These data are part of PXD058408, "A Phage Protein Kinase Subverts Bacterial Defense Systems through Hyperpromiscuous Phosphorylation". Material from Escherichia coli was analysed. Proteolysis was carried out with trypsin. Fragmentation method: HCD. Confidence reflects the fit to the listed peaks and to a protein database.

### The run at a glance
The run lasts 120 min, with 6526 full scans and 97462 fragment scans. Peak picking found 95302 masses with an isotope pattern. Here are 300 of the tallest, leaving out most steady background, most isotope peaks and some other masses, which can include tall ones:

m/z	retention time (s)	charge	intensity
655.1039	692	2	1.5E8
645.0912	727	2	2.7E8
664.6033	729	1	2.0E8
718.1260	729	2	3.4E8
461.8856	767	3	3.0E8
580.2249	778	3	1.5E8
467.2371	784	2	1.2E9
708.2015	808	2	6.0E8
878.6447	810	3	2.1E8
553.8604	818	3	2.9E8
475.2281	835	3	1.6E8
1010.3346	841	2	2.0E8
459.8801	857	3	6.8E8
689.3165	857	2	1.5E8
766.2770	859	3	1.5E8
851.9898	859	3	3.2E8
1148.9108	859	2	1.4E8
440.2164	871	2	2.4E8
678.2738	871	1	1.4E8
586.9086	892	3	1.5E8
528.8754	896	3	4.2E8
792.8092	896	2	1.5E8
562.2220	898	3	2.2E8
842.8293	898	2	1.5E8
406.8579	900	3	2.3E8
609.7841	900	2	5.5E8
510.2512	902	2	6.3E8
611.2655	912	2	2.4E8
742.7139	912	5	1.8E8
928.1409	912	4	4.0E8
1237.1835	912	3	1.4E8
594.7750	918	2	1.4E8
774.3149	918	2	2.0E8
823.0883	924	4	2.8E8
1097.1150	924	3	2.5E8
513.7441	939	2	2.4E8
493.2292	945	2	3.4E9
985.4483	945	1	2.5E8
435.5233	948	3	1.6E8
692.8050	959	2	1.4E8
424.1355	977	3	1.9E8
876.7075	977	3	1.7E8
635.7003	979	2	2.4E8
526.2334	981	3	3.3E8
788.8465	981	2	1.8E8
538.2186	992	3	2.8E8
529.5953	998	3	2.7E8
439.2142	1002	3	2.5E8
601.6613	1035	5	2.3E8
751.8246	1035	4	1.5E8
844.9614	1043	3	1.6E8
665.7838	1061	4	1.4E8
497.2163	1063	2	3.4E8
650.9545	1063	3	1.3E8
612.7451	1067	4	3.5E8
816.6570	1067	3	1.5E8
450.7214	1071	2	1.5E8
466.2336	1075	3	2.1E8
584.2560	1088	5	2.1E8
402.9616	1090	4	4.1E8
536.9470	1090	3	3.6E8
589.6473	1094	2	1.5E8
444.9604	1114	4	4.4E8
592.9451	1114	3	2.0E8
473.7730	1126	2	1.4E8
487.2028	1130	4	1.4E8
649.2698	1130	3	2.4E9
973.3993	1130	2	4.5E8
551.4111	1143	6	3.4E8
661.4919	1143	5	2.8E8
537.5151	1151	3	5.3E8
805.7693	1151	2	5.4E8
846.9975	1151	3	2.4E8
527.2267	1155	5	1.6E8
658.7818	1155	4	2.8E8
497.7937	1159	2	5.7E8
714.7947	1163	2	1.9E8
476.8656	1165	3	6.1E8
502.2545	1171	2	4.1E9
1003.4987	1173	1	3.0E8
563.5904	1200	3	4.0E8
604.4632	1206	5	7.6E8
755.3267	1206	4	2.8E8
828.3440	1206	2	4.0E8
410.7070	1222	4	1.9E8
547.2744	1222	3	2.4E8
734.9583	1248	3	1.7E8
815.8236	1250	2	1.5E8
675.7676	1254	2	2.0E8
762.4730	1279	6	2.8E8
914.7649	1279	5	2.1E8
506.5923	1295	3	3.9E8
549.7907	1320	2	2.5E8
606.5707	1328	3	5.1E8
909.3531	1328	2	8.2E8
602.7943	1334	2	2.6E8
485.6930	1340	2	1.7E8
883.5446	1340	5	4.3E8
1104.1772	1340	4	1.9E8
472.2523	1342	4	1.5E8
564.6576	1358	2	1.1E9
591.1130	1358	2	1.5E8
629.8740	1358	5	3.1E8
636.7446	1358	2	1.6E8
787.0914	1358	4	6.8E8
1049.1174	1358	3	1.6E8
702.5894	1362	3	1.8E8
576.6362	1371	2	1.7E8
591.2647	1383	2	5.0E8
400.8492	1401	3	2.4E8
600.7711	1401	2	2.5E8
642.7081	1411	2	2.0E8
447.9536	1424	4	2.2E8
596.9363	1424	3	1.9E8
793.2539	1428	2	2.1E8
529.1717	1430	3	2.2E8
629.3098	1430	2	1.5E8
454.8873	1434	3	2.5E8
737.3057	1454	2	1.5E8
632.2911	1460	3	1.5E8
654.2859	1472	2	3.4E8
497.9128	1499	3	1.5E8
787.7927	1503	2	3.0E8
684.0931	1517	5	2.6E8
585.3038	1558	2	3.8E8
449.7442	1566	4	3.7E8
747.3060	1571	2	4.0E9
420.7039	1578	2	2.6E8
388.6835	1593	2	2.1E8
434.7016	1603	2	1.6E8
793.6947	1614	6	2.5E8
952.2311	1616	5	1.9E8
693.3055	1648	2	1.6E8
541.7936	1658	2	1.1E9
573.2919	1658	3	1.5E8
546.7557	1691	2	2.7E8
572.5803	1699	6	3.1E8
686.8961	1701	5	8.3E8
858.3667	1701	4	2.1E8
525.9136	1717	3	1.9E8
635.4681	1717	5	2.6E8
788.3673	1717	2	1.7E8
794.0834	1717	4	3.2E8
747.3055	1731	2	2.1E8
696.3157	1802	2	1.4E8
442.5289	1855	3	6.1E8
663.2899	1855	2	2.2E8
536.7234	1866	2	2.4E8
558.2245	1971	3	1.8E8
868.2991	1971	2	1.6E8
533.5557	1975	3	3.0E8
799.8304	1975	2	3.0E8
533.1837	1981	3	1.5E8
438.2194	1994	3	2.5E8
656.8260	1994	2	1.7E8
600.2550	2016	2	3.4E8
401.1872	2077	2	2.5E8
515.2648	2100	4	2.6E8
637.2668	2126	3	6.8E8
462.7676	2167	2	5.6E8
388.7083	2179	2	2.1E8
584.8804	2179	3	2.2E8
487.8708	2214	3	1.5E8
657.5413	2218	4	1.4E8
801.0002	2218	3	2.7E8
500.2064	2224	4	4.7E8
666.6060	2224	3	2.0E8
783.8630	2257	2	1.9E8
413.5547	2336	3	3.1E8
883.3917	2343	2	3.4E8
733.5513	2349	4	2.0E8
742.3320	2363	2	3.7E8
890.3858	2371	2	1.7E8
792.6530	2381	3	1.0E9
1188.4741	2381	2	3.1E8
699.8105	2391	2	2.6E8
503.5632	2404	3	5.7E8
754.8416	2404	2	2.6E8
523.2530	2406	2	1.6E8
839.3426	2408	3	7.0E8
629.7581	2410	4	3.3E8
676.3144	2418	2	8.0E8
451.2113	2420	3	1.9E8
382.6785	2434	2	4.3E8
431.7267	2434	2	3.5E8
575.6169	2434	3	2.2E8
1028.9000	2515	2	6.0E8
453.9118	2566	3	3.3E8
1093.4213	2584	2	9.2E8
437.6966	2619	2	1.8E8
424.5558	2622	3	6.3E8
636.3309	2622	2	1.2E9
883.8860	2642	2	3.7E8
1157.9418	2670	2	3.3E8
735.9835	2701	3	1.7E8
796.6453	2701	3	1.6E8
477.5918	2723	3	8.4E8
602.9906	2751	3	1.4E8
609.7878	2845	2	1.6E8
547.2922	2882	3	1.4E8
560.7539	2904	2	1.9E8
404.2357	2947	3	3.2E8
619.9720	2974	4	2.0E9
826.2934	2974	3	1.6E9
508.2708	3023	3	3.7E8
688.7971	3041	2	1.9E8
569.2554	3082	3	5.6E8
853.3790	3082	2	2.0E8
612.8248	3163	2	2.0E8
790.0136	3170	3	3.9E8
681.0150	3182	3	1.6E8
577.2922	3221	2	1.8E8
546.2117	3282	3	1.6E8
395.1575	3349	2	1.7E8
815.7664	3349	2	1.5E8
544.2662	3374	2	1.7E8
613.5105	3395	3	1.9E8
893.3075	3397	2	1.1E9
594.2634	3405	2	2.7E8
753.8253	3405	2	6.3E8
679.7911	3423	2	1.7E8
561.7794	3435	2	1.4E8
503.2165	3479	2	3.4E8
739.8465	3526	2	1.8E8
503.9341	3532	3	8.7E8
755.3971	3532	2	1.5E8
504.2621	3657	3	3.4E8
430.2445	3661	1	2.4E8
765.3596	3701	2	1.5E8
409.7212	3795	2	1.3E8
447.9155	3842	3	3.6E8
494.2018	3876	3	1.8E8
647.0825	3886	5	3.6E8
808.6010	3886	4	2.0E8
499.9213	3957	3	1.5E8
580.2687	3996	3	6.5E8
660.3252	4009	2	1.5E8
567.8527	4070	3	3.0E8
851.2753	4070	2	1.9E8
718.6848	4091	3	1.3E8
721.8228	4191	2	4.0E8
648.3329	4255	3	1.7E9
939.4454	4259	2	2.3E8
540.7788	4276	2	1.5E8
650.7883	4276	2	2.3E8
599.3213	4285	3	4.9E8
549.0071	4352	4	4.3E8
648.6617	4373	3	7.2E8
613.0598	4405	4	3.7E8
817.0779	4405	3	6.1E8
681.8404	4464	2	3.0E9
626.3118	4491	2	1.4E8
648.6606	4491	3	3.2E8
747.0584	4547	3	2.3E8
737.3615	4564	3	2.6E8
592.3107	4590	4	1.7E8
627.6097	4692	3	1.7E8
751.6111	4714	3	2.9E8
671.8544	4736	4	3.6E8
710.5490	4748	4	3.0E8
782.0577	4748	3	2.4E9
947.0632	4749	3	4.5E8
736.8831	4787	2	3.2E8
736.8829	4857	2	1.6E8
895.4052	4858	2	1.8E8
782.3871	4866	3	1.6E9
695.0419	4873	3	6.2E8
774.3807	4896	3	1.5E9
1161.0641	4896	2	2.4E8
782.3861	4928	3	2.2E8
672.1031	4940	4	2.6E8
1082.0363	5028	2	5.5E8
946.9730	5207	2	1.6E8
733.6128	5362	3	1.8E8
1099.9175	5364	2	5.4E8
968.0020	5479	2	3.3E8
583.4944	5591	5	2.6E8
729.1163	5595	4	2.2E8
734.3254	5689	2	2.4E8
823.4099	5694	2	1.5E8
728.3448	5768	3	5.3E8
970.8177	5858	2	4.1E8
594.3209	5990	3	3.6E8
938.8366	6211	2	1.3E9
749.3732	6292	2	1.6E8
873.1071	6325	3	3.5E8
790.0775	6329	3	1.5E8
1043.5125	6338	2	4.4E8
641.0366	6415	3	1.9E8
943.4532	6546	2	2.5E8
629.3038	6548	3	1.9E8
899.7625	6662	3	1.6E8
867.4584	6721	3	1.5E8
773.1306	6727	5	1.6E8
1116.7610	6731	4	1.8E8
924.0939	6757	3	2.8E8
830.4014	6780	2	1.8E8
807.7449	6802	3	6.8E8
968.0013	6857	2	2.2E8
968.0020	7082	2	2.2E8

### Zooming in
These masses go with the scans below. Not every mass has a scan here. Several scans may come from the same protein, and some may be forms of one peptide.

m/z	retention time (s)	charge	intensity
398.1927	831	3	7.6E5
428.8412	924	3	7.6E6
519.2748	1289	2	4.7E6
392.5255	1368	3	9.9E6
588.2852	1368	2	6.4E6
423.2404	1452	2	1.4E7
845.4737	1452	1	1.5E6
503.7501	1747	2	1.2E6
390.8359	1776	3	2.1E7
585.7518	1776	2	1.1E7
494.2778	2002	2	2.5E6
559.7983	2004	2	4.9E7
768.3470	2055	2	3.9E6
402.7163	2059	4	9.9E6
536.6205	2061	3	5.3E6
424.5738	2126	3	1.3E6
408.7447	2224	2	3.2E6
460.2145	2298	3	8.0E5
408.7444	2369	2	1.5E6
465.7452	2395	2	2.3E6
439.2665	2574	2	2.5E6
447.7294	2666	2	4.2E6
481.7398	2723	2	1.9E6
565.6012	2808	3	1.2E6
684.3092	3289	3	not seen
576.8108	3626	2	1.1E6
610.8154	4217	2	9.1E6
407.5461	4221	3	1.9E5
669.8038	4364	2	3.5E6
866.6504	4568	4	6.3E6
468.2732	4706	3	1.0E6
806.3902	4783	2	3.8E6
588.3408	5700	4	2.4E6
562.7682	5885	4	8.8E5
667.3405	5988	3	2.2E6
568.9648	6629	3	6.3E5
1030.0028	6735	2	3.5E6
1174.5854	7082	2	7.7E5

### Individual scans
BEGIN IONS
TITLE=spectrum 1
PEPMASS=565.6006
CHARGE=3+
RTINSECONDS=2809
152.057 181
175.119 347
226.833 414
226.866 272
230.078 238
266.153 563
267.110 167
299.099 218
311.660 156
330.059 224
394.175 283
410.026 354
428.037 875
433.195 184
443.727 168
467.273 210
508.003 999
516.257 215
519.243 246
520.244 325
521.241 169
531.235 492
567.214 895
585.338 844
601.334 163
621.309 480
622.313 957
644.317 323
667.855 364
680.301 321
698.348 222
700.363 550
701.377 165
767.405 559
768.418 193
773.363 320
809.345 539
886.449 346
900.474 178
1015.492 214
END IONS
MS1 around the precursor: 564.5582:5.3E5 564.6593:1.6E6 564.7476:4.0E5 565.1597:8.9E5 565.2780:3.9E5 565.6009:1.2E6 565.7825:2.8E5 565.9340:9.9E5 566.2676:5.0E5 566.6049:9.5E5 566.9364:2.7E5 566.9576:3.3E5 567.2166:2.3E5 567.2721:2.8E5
Candidate: HEGNELELEIHC(cam)SK
Conf.: 99%
Runners-up: none in contention
From: tRNA pseudouridine synthase B (truB, P60342)
Assigned peaks: 267.11 = b2, 394.18 = y3, 443.73 = y7++, 531.24 = y4, 567.21 = b5, 644.32 = y5, 680.30 = b6, 773.36 = y6, 809.35 = b7, 886.45 = y7, 1015.49 = y8

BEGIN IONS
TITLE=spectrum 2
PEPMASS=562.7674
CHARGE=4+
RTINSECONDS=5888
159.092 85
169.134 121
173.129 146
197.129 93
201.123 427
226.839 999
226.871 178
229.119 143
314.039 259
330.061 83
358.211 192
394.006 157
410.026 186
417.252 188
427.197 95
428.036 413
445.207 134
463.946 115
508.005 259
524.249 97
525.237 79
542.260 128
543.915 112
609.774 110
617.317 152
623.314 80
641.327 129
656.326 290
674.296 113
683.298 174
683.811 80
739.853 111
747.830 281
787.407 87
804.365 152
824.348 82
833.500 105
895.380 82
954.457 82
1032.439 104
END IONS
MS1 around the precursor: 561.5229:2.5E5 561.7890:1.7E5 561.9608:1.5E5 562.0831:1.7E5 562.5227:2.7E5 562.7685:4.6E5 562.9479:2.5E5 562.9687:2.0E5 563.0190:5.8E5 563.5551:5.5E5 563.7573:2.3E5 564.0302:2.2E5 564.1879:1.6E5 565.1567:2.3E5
Candidate: VSGNSPVIFDVTHALQC(gsh)R
Conf.: 35%
Runners-up: none in contention
From: 2-dehydro-3-deoxyphosphooctonate aldolase (kdsA, Q8XDE7), if the peptide is right
Assigned peaks: 427.20 = b5-H2O, 445.21 = b5, 524.25 = b6-H2O, 525.24 = b6-NH3, 542.26 = b6, 623.31 = b7-H2O, 641.33 = b7, 674.30 = y9++, 747.83 = y10++, 824.35 = y4, 895.38 = y5, 1032.44 = y6

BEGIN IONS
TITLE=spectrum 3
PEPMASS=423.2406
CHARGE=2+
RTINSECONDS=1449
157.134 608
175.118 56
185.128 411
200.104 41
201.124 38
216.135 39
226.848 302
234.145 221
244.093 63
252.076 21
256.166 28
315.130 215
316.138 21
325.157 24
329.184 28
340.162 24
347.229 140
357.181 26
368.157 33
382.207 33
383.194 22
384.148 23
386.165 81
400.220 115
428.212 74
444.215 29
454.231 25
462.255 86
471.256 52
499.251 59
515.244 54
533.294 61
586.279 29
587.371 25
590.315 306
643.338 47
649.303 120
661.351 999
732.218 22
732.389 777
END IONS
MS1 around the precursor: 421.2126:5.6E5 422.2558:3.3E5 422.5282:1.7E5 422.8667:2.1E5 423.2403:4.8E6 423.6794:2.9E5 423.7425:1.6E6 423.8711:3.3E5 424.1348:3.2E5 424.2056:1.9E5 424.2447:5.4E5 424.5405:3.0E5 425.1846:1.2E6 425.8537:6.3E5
Candidate: IAAGADISK
Conf.: 99%
Runners-up: none in contention
From: DNA-binding protein HU-beta (hupB, P0ACF6)
Assigned peaks: 157.13 = a2, 185.13 = b2, 200.10 = int(AAG), 201.12 = int(IS), 216.14 = y2-H2O, 234.15 = y2, 244.09 = int(GAD), 256.17 = b3, 315.13 = int(AGAD), 347.23 = y3, 462.26 = y4, 471.26 = a6, 499.25 = b6, 533.29 = y5, 590.32 = y6, 643.34 = y7-H2O, 661.35 = y7, 732.39 = y8

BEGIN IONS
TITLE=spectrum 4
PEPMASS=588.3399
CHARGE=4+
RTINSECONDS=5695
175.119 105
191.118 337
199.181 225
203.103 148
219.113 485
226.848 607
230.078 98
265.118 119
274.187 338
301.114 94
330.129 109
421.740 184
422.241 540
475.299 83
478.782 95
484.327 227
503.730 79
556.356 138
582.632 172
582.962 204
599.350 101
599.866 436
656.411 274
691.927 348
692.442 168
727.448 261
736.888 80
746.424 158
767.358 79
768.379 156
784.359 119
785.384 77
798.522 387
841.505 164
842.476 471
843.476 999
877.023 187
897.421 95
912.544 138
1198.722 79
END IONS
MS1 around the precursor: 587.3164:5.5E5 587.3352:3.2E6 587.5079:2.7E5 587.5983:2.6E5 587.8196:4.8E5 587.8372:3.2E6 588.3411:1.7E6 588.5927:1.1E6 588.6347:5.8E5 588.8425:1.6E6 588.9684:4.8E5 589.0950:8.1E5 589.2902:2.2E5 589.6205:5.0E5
Candidate: LLDNAAADLAAISGQKPLITKAR
Conf.: 99%
Runners-up: none in contention
From: Large ribosomal subunit protein uL5 (rplE, P62401)
Assigned peaks: 175.12 = y1, 199.18 = a2, 301.11 = int(DNA), 475.30 = y4, 556.36 = y10++, 599.87 = y11++, 656.41 = y12++, 691.93 = y13++, 727.45 = y14++, 746.42 = y22+++, 767.36 = b8-NH3, 798.52 = y7, 841.51 = y16++, 877.02 = y17++, 912.54 = y18++, 1198.72 = y11

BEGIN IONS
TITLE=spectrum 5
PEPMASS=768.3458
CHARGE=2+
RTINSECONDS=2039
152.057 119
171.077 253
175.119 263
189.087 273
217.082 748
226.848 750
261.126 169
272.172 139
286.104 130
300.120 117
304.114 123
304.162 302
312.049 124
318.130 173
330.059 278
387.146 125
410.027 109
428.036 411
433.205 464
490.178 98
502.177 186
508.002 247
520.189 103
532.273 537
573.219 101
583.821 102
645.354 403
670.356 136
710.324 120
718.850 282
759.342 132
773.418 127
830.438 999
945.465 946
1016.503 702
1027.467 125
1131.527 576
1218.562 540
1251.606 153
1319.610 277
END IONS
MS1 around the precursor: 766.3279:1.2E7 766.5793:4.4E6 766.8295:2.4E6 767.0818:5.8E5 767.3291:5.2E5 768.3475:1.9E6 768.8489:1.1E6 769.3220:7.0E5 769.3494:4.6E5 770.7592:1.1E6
Candidate: TDTSDADGQIVEER
Conf.: 99%
Runners-up: none in contention
From: tRNA pseudouridine synthase B (truB, P60342)
Assigned peaks: 175.12 = y1, 189.09 = a2, 217.08 = b2, 286.10 = int(DTS-H2O), 300.12 = b3-H2O, 304.11 = int(DTS), 304.16 = y2, 318.13 = b3, 433.21 = y3, 502.18 = b5-H2O, 520.19 = b5, 532.27 = y4, 573.22 = b6-H2O, 645.35 = y5, 759.34 = p-H2O++, 773.42 = y6, 830.44 = y7, 945.47 = y8, 1016.50 = y9, 1131.53 = y10, 1218.56 = y11, 1319.61 = y12

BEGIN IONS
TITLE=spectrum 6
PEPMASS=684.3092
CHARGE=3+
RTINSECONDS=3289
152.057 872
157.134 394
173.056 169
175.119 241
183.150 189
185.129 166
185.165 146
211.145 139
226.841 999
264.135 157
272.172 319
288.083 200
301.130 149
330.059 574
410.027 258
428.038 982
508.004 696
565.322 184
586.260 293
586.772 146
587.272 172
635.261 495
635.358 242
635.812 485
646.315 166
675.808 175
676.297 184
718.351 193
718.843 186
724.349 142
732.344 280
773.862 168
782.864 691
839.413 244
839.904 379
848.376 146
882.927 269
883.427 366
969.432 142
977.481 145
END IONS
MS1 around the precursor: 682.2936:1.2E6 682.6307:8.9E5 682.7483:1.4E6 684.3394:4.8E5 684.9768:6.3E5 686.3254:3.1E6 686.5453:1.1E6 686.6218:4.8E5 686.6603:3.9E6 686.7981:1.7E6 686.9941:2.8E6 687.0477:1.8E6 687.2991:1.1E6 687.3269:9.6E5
Candidate: NGDSLTLRPEGTAGC(gsh)VR
Conf.: 30%
Runners-up: none in contention
From: Histidine--tRNA ligase (hisS, P60908), if the peptide is right
Assigned peaks: 175.12 = y1, 675.81 = y10++, 732.34 = y11++, 773.86 = y12-H2O++, 782.86 = y12++, 839.41 = y13++, 882.93 = y14++, 883.43 = y14++ isotope

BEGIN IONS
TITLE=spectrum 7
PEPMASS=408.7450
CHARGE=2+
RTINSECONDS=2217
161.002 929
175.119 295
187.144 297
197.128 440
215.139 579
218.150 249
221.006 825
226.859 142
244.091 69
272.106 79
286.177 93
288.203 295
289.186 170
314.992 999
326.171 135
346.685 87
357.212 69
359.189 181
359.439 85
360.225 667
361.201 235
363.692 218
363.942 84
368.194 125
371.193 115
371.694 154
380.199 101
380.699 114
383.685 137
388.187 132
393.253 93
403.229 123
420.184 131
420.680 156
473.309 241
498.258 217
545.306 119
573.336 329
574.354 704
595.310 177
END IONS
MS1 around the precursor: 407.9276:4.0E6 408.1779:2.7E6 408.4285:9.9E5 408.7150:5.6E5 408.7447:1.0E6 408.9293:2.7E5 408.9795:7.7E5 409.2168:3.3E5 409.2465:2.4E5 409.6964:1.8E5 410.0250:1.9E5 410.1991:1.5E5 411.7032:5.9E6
Candidate: EITIAAAK
Conf.: 99%
Runners-up: none in contention
From: DNA-binding protein HU-beta (hupB, P0ACF6)
Assigned peaks: 215.14 = a2, 218.15 = y2, 286.18 = int(TIA), 289.19 = y3, 326.17 = b3-H2O, 357.21 = int(TIAA), 360.23 = y4, 473.31 = y5, 574.35 = y6

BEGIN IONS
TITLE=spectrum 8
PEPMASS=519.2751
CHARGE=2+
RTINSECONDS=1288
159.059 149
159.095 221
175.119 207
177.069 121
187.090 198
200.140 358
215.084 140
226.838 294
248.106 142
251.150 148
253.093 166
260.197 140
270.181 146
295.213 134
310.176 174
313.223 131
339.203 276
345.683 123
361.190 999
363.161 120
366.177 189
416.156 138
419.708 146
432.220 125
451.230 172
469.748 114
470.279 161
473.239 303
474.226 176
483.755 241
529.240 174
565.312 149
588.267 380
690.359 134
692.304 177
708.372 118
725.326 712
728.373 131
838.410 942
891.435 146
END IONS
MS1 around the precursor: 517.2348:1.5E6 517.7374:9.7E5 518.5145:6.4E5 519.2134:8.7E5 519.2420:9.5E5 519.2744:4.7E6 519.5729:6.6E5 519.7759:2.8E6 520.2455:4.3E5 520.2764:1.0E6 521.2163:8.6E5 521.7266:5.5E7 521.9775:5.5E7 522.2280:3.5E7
Candidate: AKLHDYYK
Conf.: 99%
Runners-up: none in contention
From: Large ribosomal subunit protein uL5 (rplE, P62401)
Assigned peaks: 200.14 = b2, 251.15 = int(LH), 253.09 = int(HD), 295.21 = b3-H2O, 310.18 = y2, 313.22 = b3, 366.18 = int(LHD), 416.16 = int(HDY), 419.71 = y6++, 473.24 = y3, 483.76 = y7++, 529.24 = int(LHDY), 565.31 = b5, 588.27 = y4, 725.33 = y5, 728.37 = b6, 838.41 = y6, 891.44 = b7

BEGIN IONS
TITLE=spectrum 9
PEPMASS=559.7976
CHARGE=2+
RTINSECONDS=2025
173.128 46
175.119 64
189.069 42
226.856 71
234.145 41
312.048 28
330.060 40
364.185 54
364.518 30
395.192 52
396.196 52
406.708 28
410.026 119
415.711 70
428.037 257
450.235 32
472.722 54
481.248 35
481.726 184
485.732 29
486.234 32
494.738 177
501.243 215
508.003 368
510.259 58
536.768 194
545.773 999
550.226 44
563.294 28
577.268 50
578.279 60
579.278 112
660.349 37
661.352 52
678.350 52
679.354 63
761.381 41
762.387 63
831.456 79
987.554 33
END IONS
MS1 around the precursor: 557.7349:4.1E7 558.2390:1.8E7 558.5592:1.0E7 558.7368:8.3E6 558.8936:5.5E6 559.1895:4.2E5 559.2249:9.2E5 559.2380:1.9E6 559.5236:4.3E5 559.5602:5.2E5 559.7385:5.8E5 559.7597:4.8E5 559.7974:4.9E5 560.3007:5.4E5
Candidate: MGVGEAIADKK
Conf.: 55%
Runners-up: none in contention
From: Large ribosomal subunit protein uL5 (rplE, P62401), if the peptide is right
Assigned peaks: 189.07 = b2, 831.46 = y8, 987.55 = y10

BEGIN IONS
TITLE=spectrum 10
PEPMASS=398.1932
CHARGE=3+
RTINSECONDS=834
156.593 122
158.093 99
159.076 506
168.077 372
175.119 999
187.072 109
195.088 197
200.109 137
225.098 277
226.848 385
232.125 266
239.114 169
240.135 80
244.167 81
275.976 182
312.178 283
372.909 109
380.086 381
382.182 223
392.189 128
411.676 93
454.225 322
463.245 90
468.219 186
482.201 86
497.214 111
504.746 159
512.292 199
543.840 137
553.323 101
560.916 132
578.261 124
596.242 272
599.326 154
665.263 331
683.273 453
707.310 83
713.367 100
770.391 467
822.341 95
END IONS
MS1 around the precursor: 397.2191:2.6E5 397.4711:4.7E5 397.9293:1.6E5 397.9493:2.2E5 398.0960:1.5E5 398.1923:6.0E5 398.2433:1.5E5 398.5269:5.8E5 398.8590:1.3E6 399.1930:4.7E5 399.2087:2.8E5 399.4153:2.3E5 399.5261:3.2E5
Candidate: EKLDEDC(cam)KR
Conf.: 99%
Runners-up: none in contention
From: Histidine--tRNA ligase (hisS, P60908)
Assigned peaks: 158.09 = y1-NH3, 175.12 = y1, 232.13 = y3++, 240.14 = b2-H2O, 392.19 = p-H2O+++, 411.68 = y6++, 463.25 = y3, 468.22 = y7++, 578.26 = y4, 707.31 = y5, 822.34 = y6

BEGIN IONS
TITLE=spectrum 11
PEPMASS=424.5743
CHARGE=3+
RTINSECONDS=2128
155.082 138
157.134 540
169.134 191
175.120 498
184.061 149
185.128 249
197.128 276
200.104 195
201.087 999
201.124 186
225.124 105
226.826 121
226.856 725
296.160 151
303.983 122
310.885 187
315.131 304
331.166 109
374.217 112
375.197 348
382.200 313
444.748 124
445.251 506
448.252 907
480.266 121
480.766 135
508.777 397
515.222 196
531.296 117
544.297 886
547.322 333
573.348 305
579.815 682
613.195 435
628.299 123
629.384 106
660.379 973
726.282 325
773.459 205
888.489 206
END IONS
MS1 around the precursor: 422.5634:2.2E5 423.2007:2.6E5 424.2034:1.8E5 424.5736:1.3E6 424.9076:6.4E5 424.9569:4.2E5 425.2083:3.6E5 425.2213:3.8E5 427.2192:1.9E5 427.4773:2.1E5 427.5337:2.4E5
Against scan 3, this peptide measures about 426.23 Da heavier. Shared peaks include scan 3's b2. Shifted by that mass: that scan's y2 to 660.38 (y7 here), y3 to 773.46 (y8 here), y4 to 888.49 (y9 here).
Candidate: IAAGADISKAAAGR
Conf.: 99%
Runners-up: none in contention
From: DNA-binding protein HU-beta (hupB, P0ACF6)
Assigned peaks: 157.13 = a2, 175.12 = y1, 185.13 = b2, 200.10 = int(AAG), 201.12 = int(IS), 315.13 = int(AGAD), 374.22 = y4, 444.75 = y9++, 445.25 = y5, 480.27 = y10++, 480.77 = y10++ isotope, 508.78 = y11++, 544.30 = y12++, 573.35 = y6, 579.82 = y13++, 660.38 = y7, 773.46 = y8, 888.49 = y9

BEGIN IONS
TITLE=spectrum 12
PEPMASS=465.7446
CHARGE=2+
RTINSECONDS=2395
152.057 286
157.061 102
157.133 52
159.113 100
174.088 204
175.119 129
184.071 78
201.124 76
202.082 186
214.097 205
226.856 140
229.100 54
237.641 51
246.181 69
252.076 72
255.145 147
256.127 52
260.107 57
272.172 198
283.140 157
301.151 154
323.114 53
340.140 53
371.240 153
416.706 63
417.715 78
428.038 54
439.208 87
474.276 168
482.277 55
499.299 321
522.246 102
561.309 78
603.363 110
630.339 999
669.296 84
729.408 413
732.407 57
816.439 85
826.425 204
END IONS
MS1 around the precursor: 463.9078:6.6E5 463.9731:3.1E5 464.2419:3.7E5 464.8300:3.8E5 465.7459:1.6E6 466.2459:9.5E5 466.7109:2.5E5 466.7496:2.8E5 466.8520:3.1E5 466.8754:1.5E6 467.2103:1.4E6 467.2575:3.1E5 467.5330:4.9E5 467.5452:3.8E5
Candidate: NSVMQVPR
Conf.: 99%
Runners-up: none in contention
From: Large ribosomal subunit protein uL5 (rplE, P62401)
Assigned peaks: 174.09 = a2, 175.12 = y1, 184.07 = b2-H2O, 202.08 = b2, 255.15 = y2-NH3, 260.11 = int(MQ), 272.17 = y2, 283.14 = b3-H2O, 301.15 = b3, 371.24 = y3, 482.28 = y4-NH3, 499.30 = y4, 630.34 = y5, 729.41 = y6, 816.44 = y7

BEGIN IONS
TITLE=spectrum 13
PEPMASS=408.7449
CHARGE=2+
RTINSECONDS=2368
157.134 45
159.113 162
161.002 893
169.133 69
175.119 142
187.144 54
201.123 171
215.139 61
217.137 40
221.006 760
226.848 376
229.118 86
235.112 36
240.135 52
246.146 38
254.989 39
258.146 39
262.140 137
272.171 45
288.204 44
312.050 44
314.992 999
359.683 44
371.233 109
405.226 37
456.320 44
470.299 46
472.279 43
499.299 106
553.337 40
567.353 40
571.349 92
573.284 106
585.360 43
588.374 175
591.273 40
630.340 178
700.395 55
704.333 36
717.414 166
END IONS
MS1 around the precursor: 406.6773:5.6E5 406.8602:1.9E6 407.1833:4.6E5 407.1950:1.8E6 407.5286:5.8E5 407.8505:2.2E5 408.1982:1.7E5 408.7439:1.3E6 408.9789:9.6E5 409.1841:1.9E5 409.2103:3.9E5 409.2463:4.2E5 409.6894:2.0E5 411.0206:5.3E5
Candidate: VEKITLN
Conf.: 95%
Runners-up: none in contention
From: Large ribosomal subunit protein uL5 (rplE, P62401)
Assigned peaks: 201.12 = a2, 229.12 = b2, 246.15 = y2, 470.30 = b4, 553.34 = b5-H2O, 571.35 = b5, 588.37 = y5, 700.40 = y6-NH3, 717.41 = y6

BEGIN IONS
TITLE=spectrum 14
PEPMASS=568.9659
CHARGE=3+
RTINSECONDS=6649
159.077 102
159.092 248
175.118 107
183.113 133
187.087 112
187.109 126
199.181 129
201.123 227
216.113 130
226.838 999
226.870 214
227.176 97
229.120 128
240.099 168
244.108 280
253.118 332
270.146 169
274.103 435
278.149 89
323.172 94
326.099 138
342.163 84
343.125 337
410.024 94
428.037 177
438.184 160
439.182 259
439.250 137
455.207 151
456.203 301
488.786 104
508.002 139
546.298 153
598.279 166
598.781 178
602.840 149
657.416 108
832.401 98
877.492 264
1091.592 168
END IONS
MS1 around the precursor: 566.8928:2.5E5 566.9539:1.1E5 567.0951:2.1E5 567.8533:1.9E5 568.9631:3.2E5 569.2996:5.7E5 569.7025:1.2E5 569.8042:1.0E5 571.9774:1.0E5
Candidate: EQGWLDVGYHFIIK
Conf.: 90%
Runners-up: none in contention
Assigned peaks: 159.09 = imm W, 240.10 = b2-H2O, 439.25 = y7++, 488.79 = y8++, 546.30 = y9++, 602.84 = y10++, 657.42 = y5, 877.49 = y7, 1091.59 = y9

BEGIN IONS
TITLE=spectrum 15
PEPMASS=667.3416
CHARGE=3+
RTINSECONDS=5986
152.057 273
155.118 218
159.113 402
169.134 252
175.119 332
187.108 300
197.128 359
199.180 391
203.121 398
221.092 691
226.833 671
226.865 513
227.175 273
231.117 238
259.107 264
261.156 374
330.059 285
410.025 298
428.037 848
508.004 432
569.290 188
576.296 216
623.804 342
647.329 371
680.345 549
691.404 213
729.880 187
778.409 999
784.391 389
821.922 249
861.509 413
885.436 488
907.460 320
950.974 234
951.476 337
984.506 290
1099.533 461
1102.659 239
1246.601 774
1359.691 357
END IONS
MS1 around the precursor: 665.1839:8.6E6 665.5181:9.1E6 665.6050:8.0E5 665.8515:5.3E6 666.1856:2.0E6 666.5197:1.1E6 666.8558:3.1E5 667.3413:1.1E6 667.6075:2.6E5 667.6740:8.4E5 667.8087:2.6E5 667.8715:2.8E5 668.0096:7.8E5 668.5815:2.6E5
Candidate: VSGNSPVIFDVTHALQC(cam)R
Conf.: 99%
Runners-up: none in contention
From: 2-dehydro-3-deoxyphosphooctonate aldolase (kdsA, Q8XDE7)
Assigned peaks: 159.11 = a2, 169.13 = int(PV-CO), 175.12 = y1, 187.11 = b2, 197.13 = int(PV), 576.30 = y4, 623.80 = y10++, 647.33 = y5, 680.35 = y11++, 729.88 = y12++, 778.41 = y13++, 784.39 = y6, 821.92 = y14++, 885.44 = y7, 907.46 = y16++, 950.97 = y17++, 951.48 = y17++ isotope, 984.51 = y8, 1099.53 = y9, 1246.60 = y10, 1359.69 = y11

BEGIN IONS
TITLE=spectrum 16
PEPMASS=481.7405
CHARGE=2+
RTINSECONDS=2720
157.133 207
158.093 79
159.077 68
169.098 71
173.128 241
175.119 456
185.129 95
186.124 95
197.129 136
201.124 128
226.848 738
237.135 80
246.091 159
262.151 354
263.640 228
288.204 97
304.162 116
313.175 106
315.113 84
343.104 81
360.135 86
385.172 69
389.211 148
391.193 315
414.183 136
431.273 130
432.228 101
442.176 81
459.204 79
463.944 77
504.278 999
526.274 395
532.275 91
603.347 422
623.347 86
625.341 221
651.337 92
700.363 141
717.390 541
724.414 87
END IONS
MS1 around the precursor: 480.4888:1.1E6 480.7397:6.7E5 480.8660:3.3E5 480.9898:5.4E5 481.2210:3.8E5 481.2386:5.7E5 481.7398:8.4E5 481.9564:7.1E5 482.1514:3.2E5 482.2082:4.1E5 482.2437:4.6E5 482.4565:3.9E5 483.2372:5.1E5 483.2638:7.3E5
Candidate: GGMNVLESR
Conf.: 99%
Runners-up: none in contention
From: 2-dehydro-3-deoxyphosphooctonate aldolase (kdsA, Q8XDE7)
Assigned peaks: 158.09 = y1-NH3, 175.12 = y1, 246.09 = b3, 262.15 = y2, 343.10 = b4-NH3, 360.14 = b4, 391.19 = y3, 442.18 = b5-NH3, 459.20 = b5, 504.28 = y4, 603.35 = y5, 700.36 = y6-NH3, 717.39 = y6

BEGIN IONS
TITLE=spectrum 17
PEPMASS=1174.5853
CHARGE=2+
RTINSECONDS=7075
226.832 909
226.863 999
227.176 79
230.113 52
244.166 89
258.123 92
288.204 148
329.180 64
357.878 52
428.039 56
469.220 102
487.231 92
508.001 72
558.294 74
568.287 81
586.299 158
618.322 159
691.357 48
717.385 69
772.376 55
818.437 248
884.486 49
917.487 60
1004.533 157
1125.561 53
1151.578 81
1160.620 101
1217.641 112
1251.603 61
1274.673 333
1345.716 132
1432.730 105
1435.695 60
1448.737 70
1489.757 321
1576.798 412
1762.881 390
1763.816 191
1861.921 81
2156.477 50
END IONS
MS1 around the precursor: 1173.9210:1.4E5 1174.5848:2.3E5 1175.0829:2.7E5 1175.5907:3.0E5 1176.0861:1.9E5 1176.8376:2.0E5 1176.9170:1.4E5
Candidate: AWTQVWSGSAGGGVSVTVSQDLR
Conf.: 99%
Runners-up: none in contention
Assigned peaks: 230.11 = int(TQ), 258.12 = b2, 288.20 = y2, 329.18 = int(TQV), 469.22 = b4-H2O, 487.23 = b4, 568.29 = b5-H2O, 586.30 = b5, 618.32 = y5, 717.39 = y6, 772.38 = b6, 818.44 = y7, 917.49 = y8, 1004.53 = y9, 1160.62 = y11, 1217.64 = y12, 1274.67 = y13, 1345.72 = y14, 1432.73 = y15, 1489.76 = y16, 1576.80 = y17, 1762.88 = y18, 1861.92 = y19

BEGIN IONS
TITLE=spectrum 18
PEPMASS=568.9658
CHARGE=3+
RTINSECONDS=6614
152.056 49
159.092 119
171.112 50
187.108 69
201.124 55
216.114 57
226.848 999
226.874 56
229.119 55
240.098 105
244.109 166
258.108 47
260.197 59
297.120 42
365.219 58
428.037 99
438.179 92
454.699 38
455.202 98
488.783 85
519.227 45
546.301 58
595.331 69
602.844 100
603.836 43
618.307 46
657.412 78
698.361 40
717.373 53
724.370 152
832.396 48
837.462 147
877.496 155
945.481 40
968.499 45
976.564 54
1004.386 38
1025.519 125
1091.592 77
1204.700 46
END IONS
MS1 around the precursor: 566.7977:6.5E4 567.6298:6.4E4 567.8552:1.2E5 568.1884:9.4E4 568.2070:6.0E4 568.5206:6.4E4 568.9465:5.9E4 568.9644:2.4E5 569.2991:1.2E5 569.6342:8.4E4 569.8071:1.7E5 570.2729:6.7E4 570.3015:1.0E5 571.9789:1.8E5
The same precursor as scan 14. Recurring here: that scan's y5, y7, y8++, y9, y9++ and y10++.
Candidate: EQGWLDVGYHFIIK
Conf.: 99%
Runners-up: none in contention
Assigned peaks: 159.09 = imm W, 240.10 = b2-H2O, 258.11 = b2, 260.20 = y2, 297.12 = b3-H2O, 488.78 = y8++, 546.30 = y9++, 602.84 = y10++, 657.41 = y5, 877.50 = y7, 976.56 = y8, 1091.59 = y9

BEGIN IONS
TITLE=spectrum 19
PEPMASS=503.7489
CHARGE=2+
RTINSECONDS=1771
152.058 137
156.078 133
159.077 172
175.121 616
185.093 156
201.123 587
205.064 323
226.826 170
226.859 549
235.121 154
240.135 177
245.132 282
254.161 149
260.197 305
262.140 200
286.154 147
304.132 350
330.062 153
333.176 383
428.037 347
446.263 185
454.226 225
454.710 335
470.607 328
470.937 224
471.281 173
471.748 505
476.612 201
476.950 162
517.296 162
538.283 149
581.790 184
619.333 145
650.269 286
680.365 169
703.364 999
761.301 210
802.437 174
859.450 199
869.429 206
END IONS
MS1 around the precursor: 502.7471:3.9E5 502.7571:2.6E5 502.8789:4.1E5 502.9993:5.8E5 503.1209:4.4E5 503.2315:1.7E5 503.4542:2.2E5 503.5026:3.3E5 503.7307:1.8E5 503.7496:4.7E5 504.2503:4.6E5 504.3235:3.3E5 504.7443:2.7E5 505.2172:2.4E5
Candidate: M(ox)GVGEAIADK
Conf.: 99%
Runners-up: none in contention
From: Large ribosomal subunit protein uL5 (rplE, P62401)
Assigned peaks: 205.06 = b2, 240.14 = b3-CH4SO, 262.14 = y2, 304.13 = b3, 333.18 = y3, 446.26 = y4, 471.75 = p-CH4SO++, 517.30 = y5, 703.36 = y7, 802.44 = y8, 859.45 = y9

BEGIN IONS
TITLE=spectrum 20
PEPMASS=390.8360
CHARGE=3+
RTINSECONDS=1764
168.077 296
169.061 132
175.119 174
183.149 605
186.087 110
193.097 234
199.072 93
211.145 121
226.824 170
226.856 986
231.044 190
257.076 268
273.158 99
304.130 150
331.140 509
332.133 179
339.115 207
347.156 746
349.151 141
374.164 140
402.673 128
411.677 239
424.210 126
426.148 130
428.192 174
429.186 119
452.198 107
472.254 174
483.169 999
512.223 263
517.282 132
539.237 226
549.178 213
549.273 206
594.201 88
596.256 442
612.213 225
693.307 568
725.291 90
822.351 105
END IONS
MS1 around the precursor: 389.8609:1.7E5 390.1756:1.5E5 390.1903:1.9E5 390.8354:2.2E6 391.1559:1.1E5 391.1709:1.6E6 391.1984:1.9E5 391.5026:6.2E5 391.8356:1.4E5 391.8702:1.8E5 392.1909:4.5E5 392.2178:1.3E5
Candidate: QGYPIGC(gsh)K
Conf.: 85%
Runners-up: none in contention
From: Large ribosomal subunit protein uL5 (rplE, P62401)
Assigned peaks: 168.08 = b2-H2O, 169.06 = b2-NH3, 186.09 = b2, 331.14 = b3-H2O, 349.15 = b3, 411.68 = y5++, 428.19 = b4-H2O, 594.20 = y3-H2O, 612.21 = y3, 725.29 = y4, 822.35 = y5

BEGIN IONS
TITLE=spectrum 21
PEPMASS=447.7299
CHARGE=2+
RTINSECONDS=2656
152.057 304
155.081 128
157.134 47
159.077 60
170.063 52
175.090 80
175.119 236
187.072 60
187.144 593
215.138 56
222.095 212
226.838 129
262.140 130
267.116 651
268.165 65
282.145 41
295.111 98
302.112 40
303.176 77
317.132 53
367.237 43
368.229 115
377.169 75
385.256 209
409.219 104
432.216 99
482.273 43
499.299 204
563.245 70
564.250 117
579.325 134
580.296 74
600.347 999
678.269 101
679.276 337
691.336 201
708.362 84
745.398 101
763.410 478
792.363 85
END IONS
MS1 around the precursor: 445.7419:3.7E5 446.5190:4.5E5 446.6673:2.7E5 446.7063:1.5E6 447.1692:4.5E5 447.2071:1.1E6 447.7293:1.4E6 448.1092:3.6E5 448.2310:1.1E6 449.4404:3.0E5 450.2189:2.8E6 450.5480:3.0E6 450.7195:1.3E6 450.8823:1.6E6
Candidate: MYTNPLR
Conf.: 99%
Runners-up: none in contention
From: Histidine--tRNA ligase (hisS, P60908)
Assigned peaks: 175.12 = y1, 267.12 = a2, 295.11 = b2, 368.23 = y3-NH3, 385.26 = y3, 482.27 = y4-NH3, 499.30 = y4, 600.35 = y5, 745.40 = y6-H2O, 763.41 = y6

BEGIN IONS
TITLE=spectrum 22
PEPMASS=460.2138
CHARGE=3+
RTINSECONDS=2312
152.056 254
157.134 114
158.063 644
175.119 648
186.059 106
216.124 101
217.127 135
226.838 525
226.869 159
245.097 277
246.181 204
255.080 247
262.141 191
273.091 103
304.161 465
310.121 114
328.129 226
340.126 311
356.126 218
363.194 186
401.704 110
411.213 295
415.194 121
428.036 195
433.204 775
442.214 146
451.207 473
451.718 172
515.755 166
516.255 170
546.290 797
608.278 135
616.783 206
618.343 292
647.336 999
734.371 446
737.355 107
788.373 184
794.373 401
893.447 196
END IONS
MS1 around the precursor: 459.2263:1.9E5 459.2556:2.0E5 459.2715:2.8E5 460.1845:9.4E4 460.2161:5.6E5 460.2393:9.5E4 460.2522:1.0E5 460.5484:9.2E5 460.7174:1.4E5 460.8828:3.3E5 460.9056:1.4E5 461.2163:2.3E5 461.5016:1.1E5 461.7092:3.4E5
Candidate: no reliable match

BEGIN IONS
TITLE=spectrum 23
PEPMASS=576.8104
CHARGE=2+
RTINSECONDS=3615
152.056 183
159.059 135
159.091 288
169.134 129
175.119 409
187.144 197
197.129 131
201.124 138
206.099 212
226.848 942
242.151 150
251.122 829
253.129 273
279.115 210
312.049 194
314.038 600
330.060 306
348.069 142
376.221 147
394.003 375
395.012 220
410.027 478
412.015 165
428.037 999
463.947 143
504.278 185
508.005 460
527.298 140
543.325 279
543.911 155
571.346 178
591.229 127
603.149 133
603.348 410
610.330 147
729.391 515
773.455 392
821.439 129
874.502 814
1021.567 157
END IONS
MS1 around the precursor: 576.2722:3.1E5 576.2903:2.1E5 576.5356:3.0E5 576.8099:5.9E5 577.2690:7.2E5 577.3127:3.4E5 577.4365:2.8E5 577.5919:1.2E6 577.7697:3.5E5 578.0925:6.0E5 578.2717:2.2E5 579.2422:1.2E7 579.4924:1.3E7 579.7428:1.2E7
Candidate: MFTGIVQGTAK
Conf.: 99%
Runners-up: none in contention
From: Riboflavin synthase (ribC, P0AFU8)
Assigned peaks: 201.12 = y2-NH3, 251.12 = a2, 279.12 = b2, 376.22 = y4, 504.28 = y5, 603.35 = y6, 773.46 = y8, 874.50 = y9, 1021.57 = y10

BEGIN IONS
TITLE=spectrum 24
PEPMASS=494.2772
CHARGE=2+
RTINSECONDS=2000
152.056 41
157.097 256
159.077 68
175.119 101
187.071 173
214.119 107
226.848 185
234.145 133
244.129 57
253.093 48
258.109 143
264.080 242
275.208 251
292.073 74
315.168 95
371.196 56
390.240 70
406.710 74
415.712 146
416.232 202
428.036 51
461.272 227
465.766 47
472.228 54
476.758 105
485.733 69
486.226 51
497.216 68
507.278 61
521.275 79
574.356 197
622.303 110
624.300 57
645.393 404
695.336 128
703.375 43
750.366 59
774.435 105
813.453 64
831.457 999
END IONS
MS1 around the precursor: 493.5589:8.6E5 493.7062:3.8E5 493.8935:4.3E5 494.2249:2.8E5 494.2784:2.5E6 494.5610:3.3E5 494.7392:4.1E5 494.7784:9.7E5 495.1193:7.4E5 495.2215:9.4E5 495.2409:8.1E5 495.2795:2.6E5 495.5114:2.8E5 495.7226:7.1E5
Candidate: GVGEAIADKK
Conf.: 99%
Runners-up: none in contention
From: Large ribosomal subunit protein uL5 (rplE, P62401)
Assigned peaks: 157.10 = b2, 159.08 = int(GE-CO), 187.07 = int(GE), 214.12 = b3, 244.13 = int(DK), 258.11 = int(GEA), 275.21 = y2, 315.17 = int(ADK), 416.23 = y8++, 461.27 = y4, 465.77 = y9++, 574.36 = y5, 645.39 = y6, 695.34 = b8-H2O, 774.44 = y7, 813.45 = y8-H2O, 831.46 = y8

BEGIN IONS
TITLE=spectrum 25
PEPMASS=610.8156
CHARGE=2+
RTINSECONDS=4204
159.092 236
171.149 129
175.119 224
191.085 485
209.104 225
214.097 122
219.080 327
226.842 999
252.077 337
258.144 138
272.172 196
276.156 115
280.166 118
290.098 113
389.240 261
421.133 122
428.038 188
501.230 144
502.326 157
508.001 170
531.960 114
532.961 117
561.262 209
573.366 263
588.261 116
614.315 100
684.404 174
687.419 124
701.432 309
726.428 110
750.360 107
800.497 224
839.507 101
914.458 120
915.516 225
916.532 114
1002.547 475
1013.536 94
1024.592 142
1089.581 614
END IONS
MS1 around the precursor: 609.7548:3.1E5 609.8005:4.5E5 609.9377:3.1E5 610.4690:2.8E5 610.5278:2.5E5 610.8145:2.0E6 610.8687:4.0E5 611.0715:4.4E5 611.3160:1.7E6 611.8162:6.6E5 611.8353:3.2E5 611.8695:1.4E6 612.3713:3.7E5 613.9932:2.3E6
Candidate: MSSDVQAILEK
Conf.: 99%
Runners-up: none in contention
Assigned peaks: 191.09 = a2, 219.08 = b2, 258.14 = y2-H2O, 276.16 = y2, 290.10 = int(SSD), 389.24 = y3, 421.13 = b4, 502.33 = y4, 573.37 = y5, 684.40 = y6-NH3, 800.50 = y7, 915.52 = y8, 1002.55 = y9, 1089.58 = y10

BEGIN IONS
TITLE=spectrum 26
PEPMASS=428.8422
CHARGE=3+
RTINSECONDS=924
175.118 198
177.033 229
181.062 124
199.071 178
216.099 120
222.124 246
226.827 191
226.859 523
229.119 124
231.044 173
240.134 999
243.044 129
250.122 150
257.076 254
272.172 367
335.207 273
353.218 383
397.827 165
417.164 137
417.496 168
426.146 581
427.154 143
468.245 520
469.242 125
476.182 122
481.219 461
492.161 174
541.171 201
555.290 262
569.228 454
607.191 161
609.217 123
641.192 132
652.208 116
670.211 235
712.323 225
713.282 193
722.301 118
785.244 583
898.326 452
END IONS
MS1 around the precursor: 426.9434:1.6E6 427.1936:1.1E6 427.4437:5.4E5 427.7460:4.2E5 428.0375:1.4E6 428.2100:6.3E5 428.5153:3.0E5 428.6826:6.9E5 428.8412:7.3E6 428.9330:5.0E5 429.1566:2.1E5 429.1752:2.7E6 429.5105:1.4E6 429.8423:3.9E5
Candidate: no confident match

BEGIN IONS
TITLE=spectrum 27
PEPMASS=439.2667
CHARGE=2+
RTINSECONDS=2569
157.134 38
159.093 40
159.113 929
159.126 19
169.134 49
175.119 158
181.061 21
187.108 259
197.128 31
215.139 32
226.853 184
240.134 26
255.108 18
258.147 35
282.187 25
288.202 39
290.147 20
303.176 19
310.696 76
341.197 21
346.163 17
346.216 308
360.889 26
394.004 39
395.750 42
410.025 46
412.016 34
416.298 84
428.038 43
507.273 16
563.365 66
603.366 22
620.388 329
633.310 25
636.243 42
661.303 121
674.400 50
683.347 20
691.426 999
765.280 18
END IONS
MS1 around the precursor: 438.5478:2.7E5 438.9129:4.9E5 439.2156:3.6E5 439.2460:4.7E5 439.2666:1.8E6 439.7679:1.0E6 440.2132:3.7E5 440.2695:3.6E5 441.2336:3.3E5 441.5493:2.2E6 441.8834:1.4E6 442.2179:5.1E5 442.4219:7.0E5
Candidate: SVAGFKIR
Conf.: 99%
Runners-up: none in contention
From: Large ribosomal subunit protein uL5 (rplE, P62401)
Assigned peaks: 159.11 = a2, 175.12 = y1, 187.11 = b2, 240.13 = b3-H2O, 258.15 = b3, 282.19 = y4++, 288.20 = y2, 310.70 = y5++, 346.22 = y6++, 395.75 = y7++, 416.30 = y3, 563.37 = y4, 603.37 = y5-NH3, 620.39 = y5, 674.40 = y6-NH3, 691.43 = y6

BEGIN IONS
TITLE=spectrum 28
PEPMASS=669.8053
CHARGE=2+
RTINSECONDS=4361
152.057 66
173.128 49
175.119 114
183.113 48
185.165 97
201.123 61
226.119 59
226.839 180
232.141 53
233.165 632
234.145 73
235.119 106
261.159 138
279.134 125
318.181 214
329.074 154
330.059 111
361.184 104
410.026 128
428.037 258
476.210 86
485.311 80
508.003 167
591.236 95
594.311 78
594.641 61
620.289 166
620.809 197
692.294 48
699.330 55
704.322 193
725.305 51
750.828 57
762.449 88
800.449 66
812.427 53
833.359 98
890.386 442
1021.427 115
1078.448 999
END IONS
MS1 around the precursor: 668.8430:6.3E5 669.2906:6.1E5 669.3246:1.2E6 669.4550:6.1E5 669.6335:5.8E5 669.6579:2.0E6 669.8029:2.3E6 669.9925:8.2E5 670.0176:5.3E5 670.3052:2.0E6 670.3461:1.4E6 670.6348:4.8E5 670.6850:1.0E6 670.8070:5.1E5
Candidate: FIGMGEIDDEGR
Conf.: 99%
Runners-up: none in contention
From: tRNA pseudouridine synthase B (truB, P60342)
Assigned peaks: 175.12 = y1, 232.14 = y2, 233.17 = a2, 261.16 = b2, 318.18 = b3, 361.18 = y3, 476.21 = y4, 591.24 = y5, 704.32 = y6, 833.36 = y7, 890.39 = y8, 1021.43 = y9, 1078.45 = y10

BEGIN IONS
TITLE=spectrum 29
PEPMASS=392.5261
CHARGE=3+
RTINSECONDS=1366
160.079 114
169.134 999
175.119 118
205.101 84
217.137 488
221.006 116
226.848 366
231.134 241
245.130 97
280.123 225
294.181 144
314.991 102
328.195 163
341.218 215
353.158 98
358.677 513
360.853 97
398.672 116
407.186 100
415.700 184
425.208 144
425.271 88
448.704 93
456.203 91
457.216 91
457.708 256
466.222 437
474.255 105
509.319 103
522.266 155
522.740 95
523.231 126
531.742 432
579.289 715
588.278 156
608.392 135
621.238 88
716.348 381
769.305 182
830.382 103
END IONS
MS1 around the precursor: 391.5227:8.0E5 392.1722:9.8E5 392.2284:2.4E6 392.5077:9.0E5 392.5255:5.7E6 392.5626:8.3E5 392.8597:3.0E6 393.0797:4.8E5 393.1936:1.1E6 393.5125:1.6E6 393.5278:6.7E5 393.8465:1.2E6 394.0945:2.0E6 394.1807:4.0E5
Candidate: LMTNHGGGNFK
Conf.: 99%
Runners-up: none in contention
From: Histidine--tRNA ligase (hisS, P60908)
Assigned peaks: 217.14 = a2, 245.13 = b2, 294.18 = y2, 353.16 = int(TNH), 358.68 = y7++, 407.19 = y8-NH3++, 415.70 = y8++, 457.22 = y9-H2O++, 457.71 = y9-NH3++, 466.22 = y9++, 522.27 = y5, 522.74 = y10-H2O++, 523.23 = y10-NH3++, 531.74 = y10++, 579.29 = y6, 716.35 = y7, 830.38 = y8

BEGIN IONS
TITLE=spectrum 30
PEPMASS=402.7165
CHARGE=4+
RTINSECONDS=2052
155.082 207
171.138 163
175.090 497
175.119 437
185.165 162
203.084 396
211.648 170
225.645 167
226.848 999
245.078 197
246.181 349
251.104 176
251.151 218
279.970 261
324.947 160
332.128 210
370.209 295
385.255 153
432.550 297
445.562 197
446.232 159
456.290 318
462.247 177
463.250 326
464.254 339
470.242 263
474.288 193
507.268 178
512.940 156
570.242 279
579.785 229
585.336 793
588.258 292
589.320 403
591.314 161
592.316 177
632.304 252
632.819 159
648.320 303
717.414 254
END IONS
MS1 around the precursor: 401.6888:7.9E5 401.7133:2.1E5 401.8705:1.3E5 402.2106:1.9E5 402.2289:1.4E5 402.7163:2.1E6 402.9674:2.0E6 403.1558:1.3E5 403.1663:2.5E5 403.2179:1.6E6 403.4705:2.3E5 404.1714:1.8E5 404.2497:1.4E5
Candidate: AKLHDYYKDEVVK
Conf.: 99%
Runners-up: none in contention
From: Large ribosomal subunit protein uL5 (rplE, P62401)
Assigned peaks: 225.65 = b4++, 246.18 = y2, 432.55 = y10+++, 470.24 = y11+++, 474.29 = y4, 512.94 = y12+++, 579.79 = y9++, 589.32 = y5, 632.30 = b10++, 648.32 = y10++, 717.41 = y6

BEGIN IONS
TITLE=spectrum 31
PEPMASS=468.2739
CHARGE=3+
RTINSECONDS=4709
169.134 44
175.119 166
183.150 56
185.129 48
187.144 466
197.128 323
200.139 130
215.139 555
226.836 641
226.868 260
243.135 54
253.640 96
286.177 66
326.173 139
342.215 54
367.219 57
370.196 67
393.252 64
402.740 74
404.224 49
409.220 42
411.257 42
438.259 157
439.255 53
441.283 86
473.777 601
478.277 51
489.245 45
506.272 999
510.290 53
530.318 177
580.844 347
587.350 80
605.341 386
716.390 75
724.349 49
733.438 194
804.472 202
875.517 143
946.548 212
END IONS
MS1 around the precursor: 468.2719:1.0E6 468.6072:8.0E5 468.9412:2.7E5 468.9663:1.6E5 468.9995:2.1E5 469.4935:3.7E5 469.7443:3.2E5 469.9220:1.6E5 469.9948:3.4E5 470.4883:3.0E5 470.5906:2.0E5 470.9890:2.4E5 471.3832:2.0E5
Compared with scan 7, this peptide measures about 586.32 Da heavier. Moved by the same mass: scan 7's y2 to 804.47 (y7 here), y3 to 875.52 (y8 here), y4 to 946.55 (y9 here).
Candidate: EITIAAAKVPSFR
Conf.: 99%
Runners-up: none in contention
From: DNA-binding protein HU-beta (hupB, P0ACF6)
Assigned peaks: 169.13 = int(VP-CO), 175.12 = y1, 185.13 = int(IA), 197.13 = int(VP), 200.14 = int(AK), 215.14 = a2, 243.14 = b2, 253.64 = y4++, 286.18 = int(TIA), 326.17 = b3-H2O, 342.22 = int(AAAK), 367.22 = y6++, 402.74 = y7++, 409.22 = y3, 438.26 = y8++, 439.26 = b4-H2O, 473.78 = y9++, 489.25 = y4-NH3, 506.27 = y4, 510.29 = b5-H2O, 530.32 = y10++, 580.84 = y11++, 605.34 = y5, 733.44 = y6, 804.47 = y7, 875.52 = y8, 946.55 = y9

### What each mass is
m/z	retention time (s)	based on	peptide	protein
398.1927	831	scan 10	EKLDEDC(cam)KR	hisS
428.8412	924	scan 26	not assigned	-
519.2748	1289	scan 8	AKLHDYYK	rplE
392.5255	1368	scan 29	LMTNHGGGNFK	hisS
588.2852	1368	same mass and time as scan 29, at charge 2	LMTNHGGGNFK	hisS
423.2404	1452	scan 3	IAAGADISK	hupB
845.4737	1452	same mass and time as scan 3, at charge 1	IAAGADISK	hupB
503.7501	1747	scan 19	M(ox)GVGEAIADK	rplE
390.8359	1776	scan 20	QGYPIGC(gsh)K	rplE
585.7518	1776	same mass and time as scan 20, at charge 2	QGYPIGC(gsh)K	rplE
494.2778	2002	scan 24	GVGEAIADKK	rplE
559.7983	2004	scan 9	MGVGEAIADKK (uncertain)	rplE, if the peptide is right
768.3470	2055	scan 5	TDTSDADGQIVEER	truB
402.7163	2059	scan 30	AKLHDYYKDEVVK	rplE
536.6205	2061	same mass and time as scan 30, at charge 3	AKLHDYYKDEVVK	rplE
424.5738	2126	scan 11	IAAGADISKAAAGR	hupB
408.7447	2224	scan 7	EITIAAAK	hupB
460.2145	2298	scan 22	not assigned	-
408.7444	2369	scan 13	VEKITLN	rplE
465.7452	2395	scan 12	NSVMQVPR	rplE
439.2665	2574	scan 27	SVAGFKIR	rplE
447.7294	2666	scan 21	MYTNPLR	hisS
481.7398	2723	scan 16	GGMNVLESR	kdsA
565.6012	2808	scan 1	HEGNELELEIHC(cam)SK	truB
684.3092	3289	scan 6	NGDSLTLRPEGTAGC(gsh)VR (only a guess)	hisS, if the peptide is right
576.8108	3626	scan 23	MFTGIVQGTAK	ribC
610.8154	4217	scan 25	MSSDVQAILEK	-
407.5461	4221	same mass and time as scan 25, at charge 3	MSSDVQAILEK	-
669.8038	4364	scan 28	FIGMGEIDDEGR	truB
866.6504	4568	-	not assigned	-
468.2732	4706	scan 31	EITIAAAKVPSFR	hupB
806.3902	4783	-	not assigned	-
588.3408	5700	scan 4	LLDNAAADLAAISGQKPLITKAR	rplE
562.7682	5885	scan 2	VSGNSPVIFDVTHALQC(gsh)R (only a guess)	kdsA, if the peptide is right
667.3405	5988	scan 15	VSGNSPVIFDVTHALQC(cam)R	kdsA
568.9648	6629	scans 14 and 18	EQGWLDVGYHFIIK	-
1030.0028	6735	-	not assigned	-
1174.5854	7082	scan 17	AWTQVWSGSAGGGVSVTVSQDLR	-

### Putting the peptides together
- Scans 1, 5 and 28: 3 peptides of tRNA pseudouridine synthase B (truB, P60342). These scans cover residues 86-99, 163-176 and 291-302 of its 314 residues.
- Scans 3, 7, 11 and 31: 4 peptides of DNA-binding protein HU-beta (hupB, P0ACF6). These scans cover residues 10-23 and 68-80 of its 90 residues.
- Scans 4, 8, 12, 13, 19, 20, 24, 27 and 30: 9 peptides of Large ribosomal subunit protein uL5 (rplE, P62401). These scans cover residues 2-14, 23-71 and 73-88 of its 179 residues. Scan 9 may belong here too.
- Scans 10, 21 and 29: 3 peptides of Histidine--tRNA ligase (hisS, P60908). These scans cover residues 190-198, 200-206 and 360-370 of its 424 residues. Scan 6 may belong here too.
- Scans 15 and 16: 2 peptides of 2-dehydro-3-deoxyphosphooctonate aldolase (kdsA, Q8XDE7). These scans cover residues 23-31 and 190-207 of its 284 residues. Scan 2 may belong here too.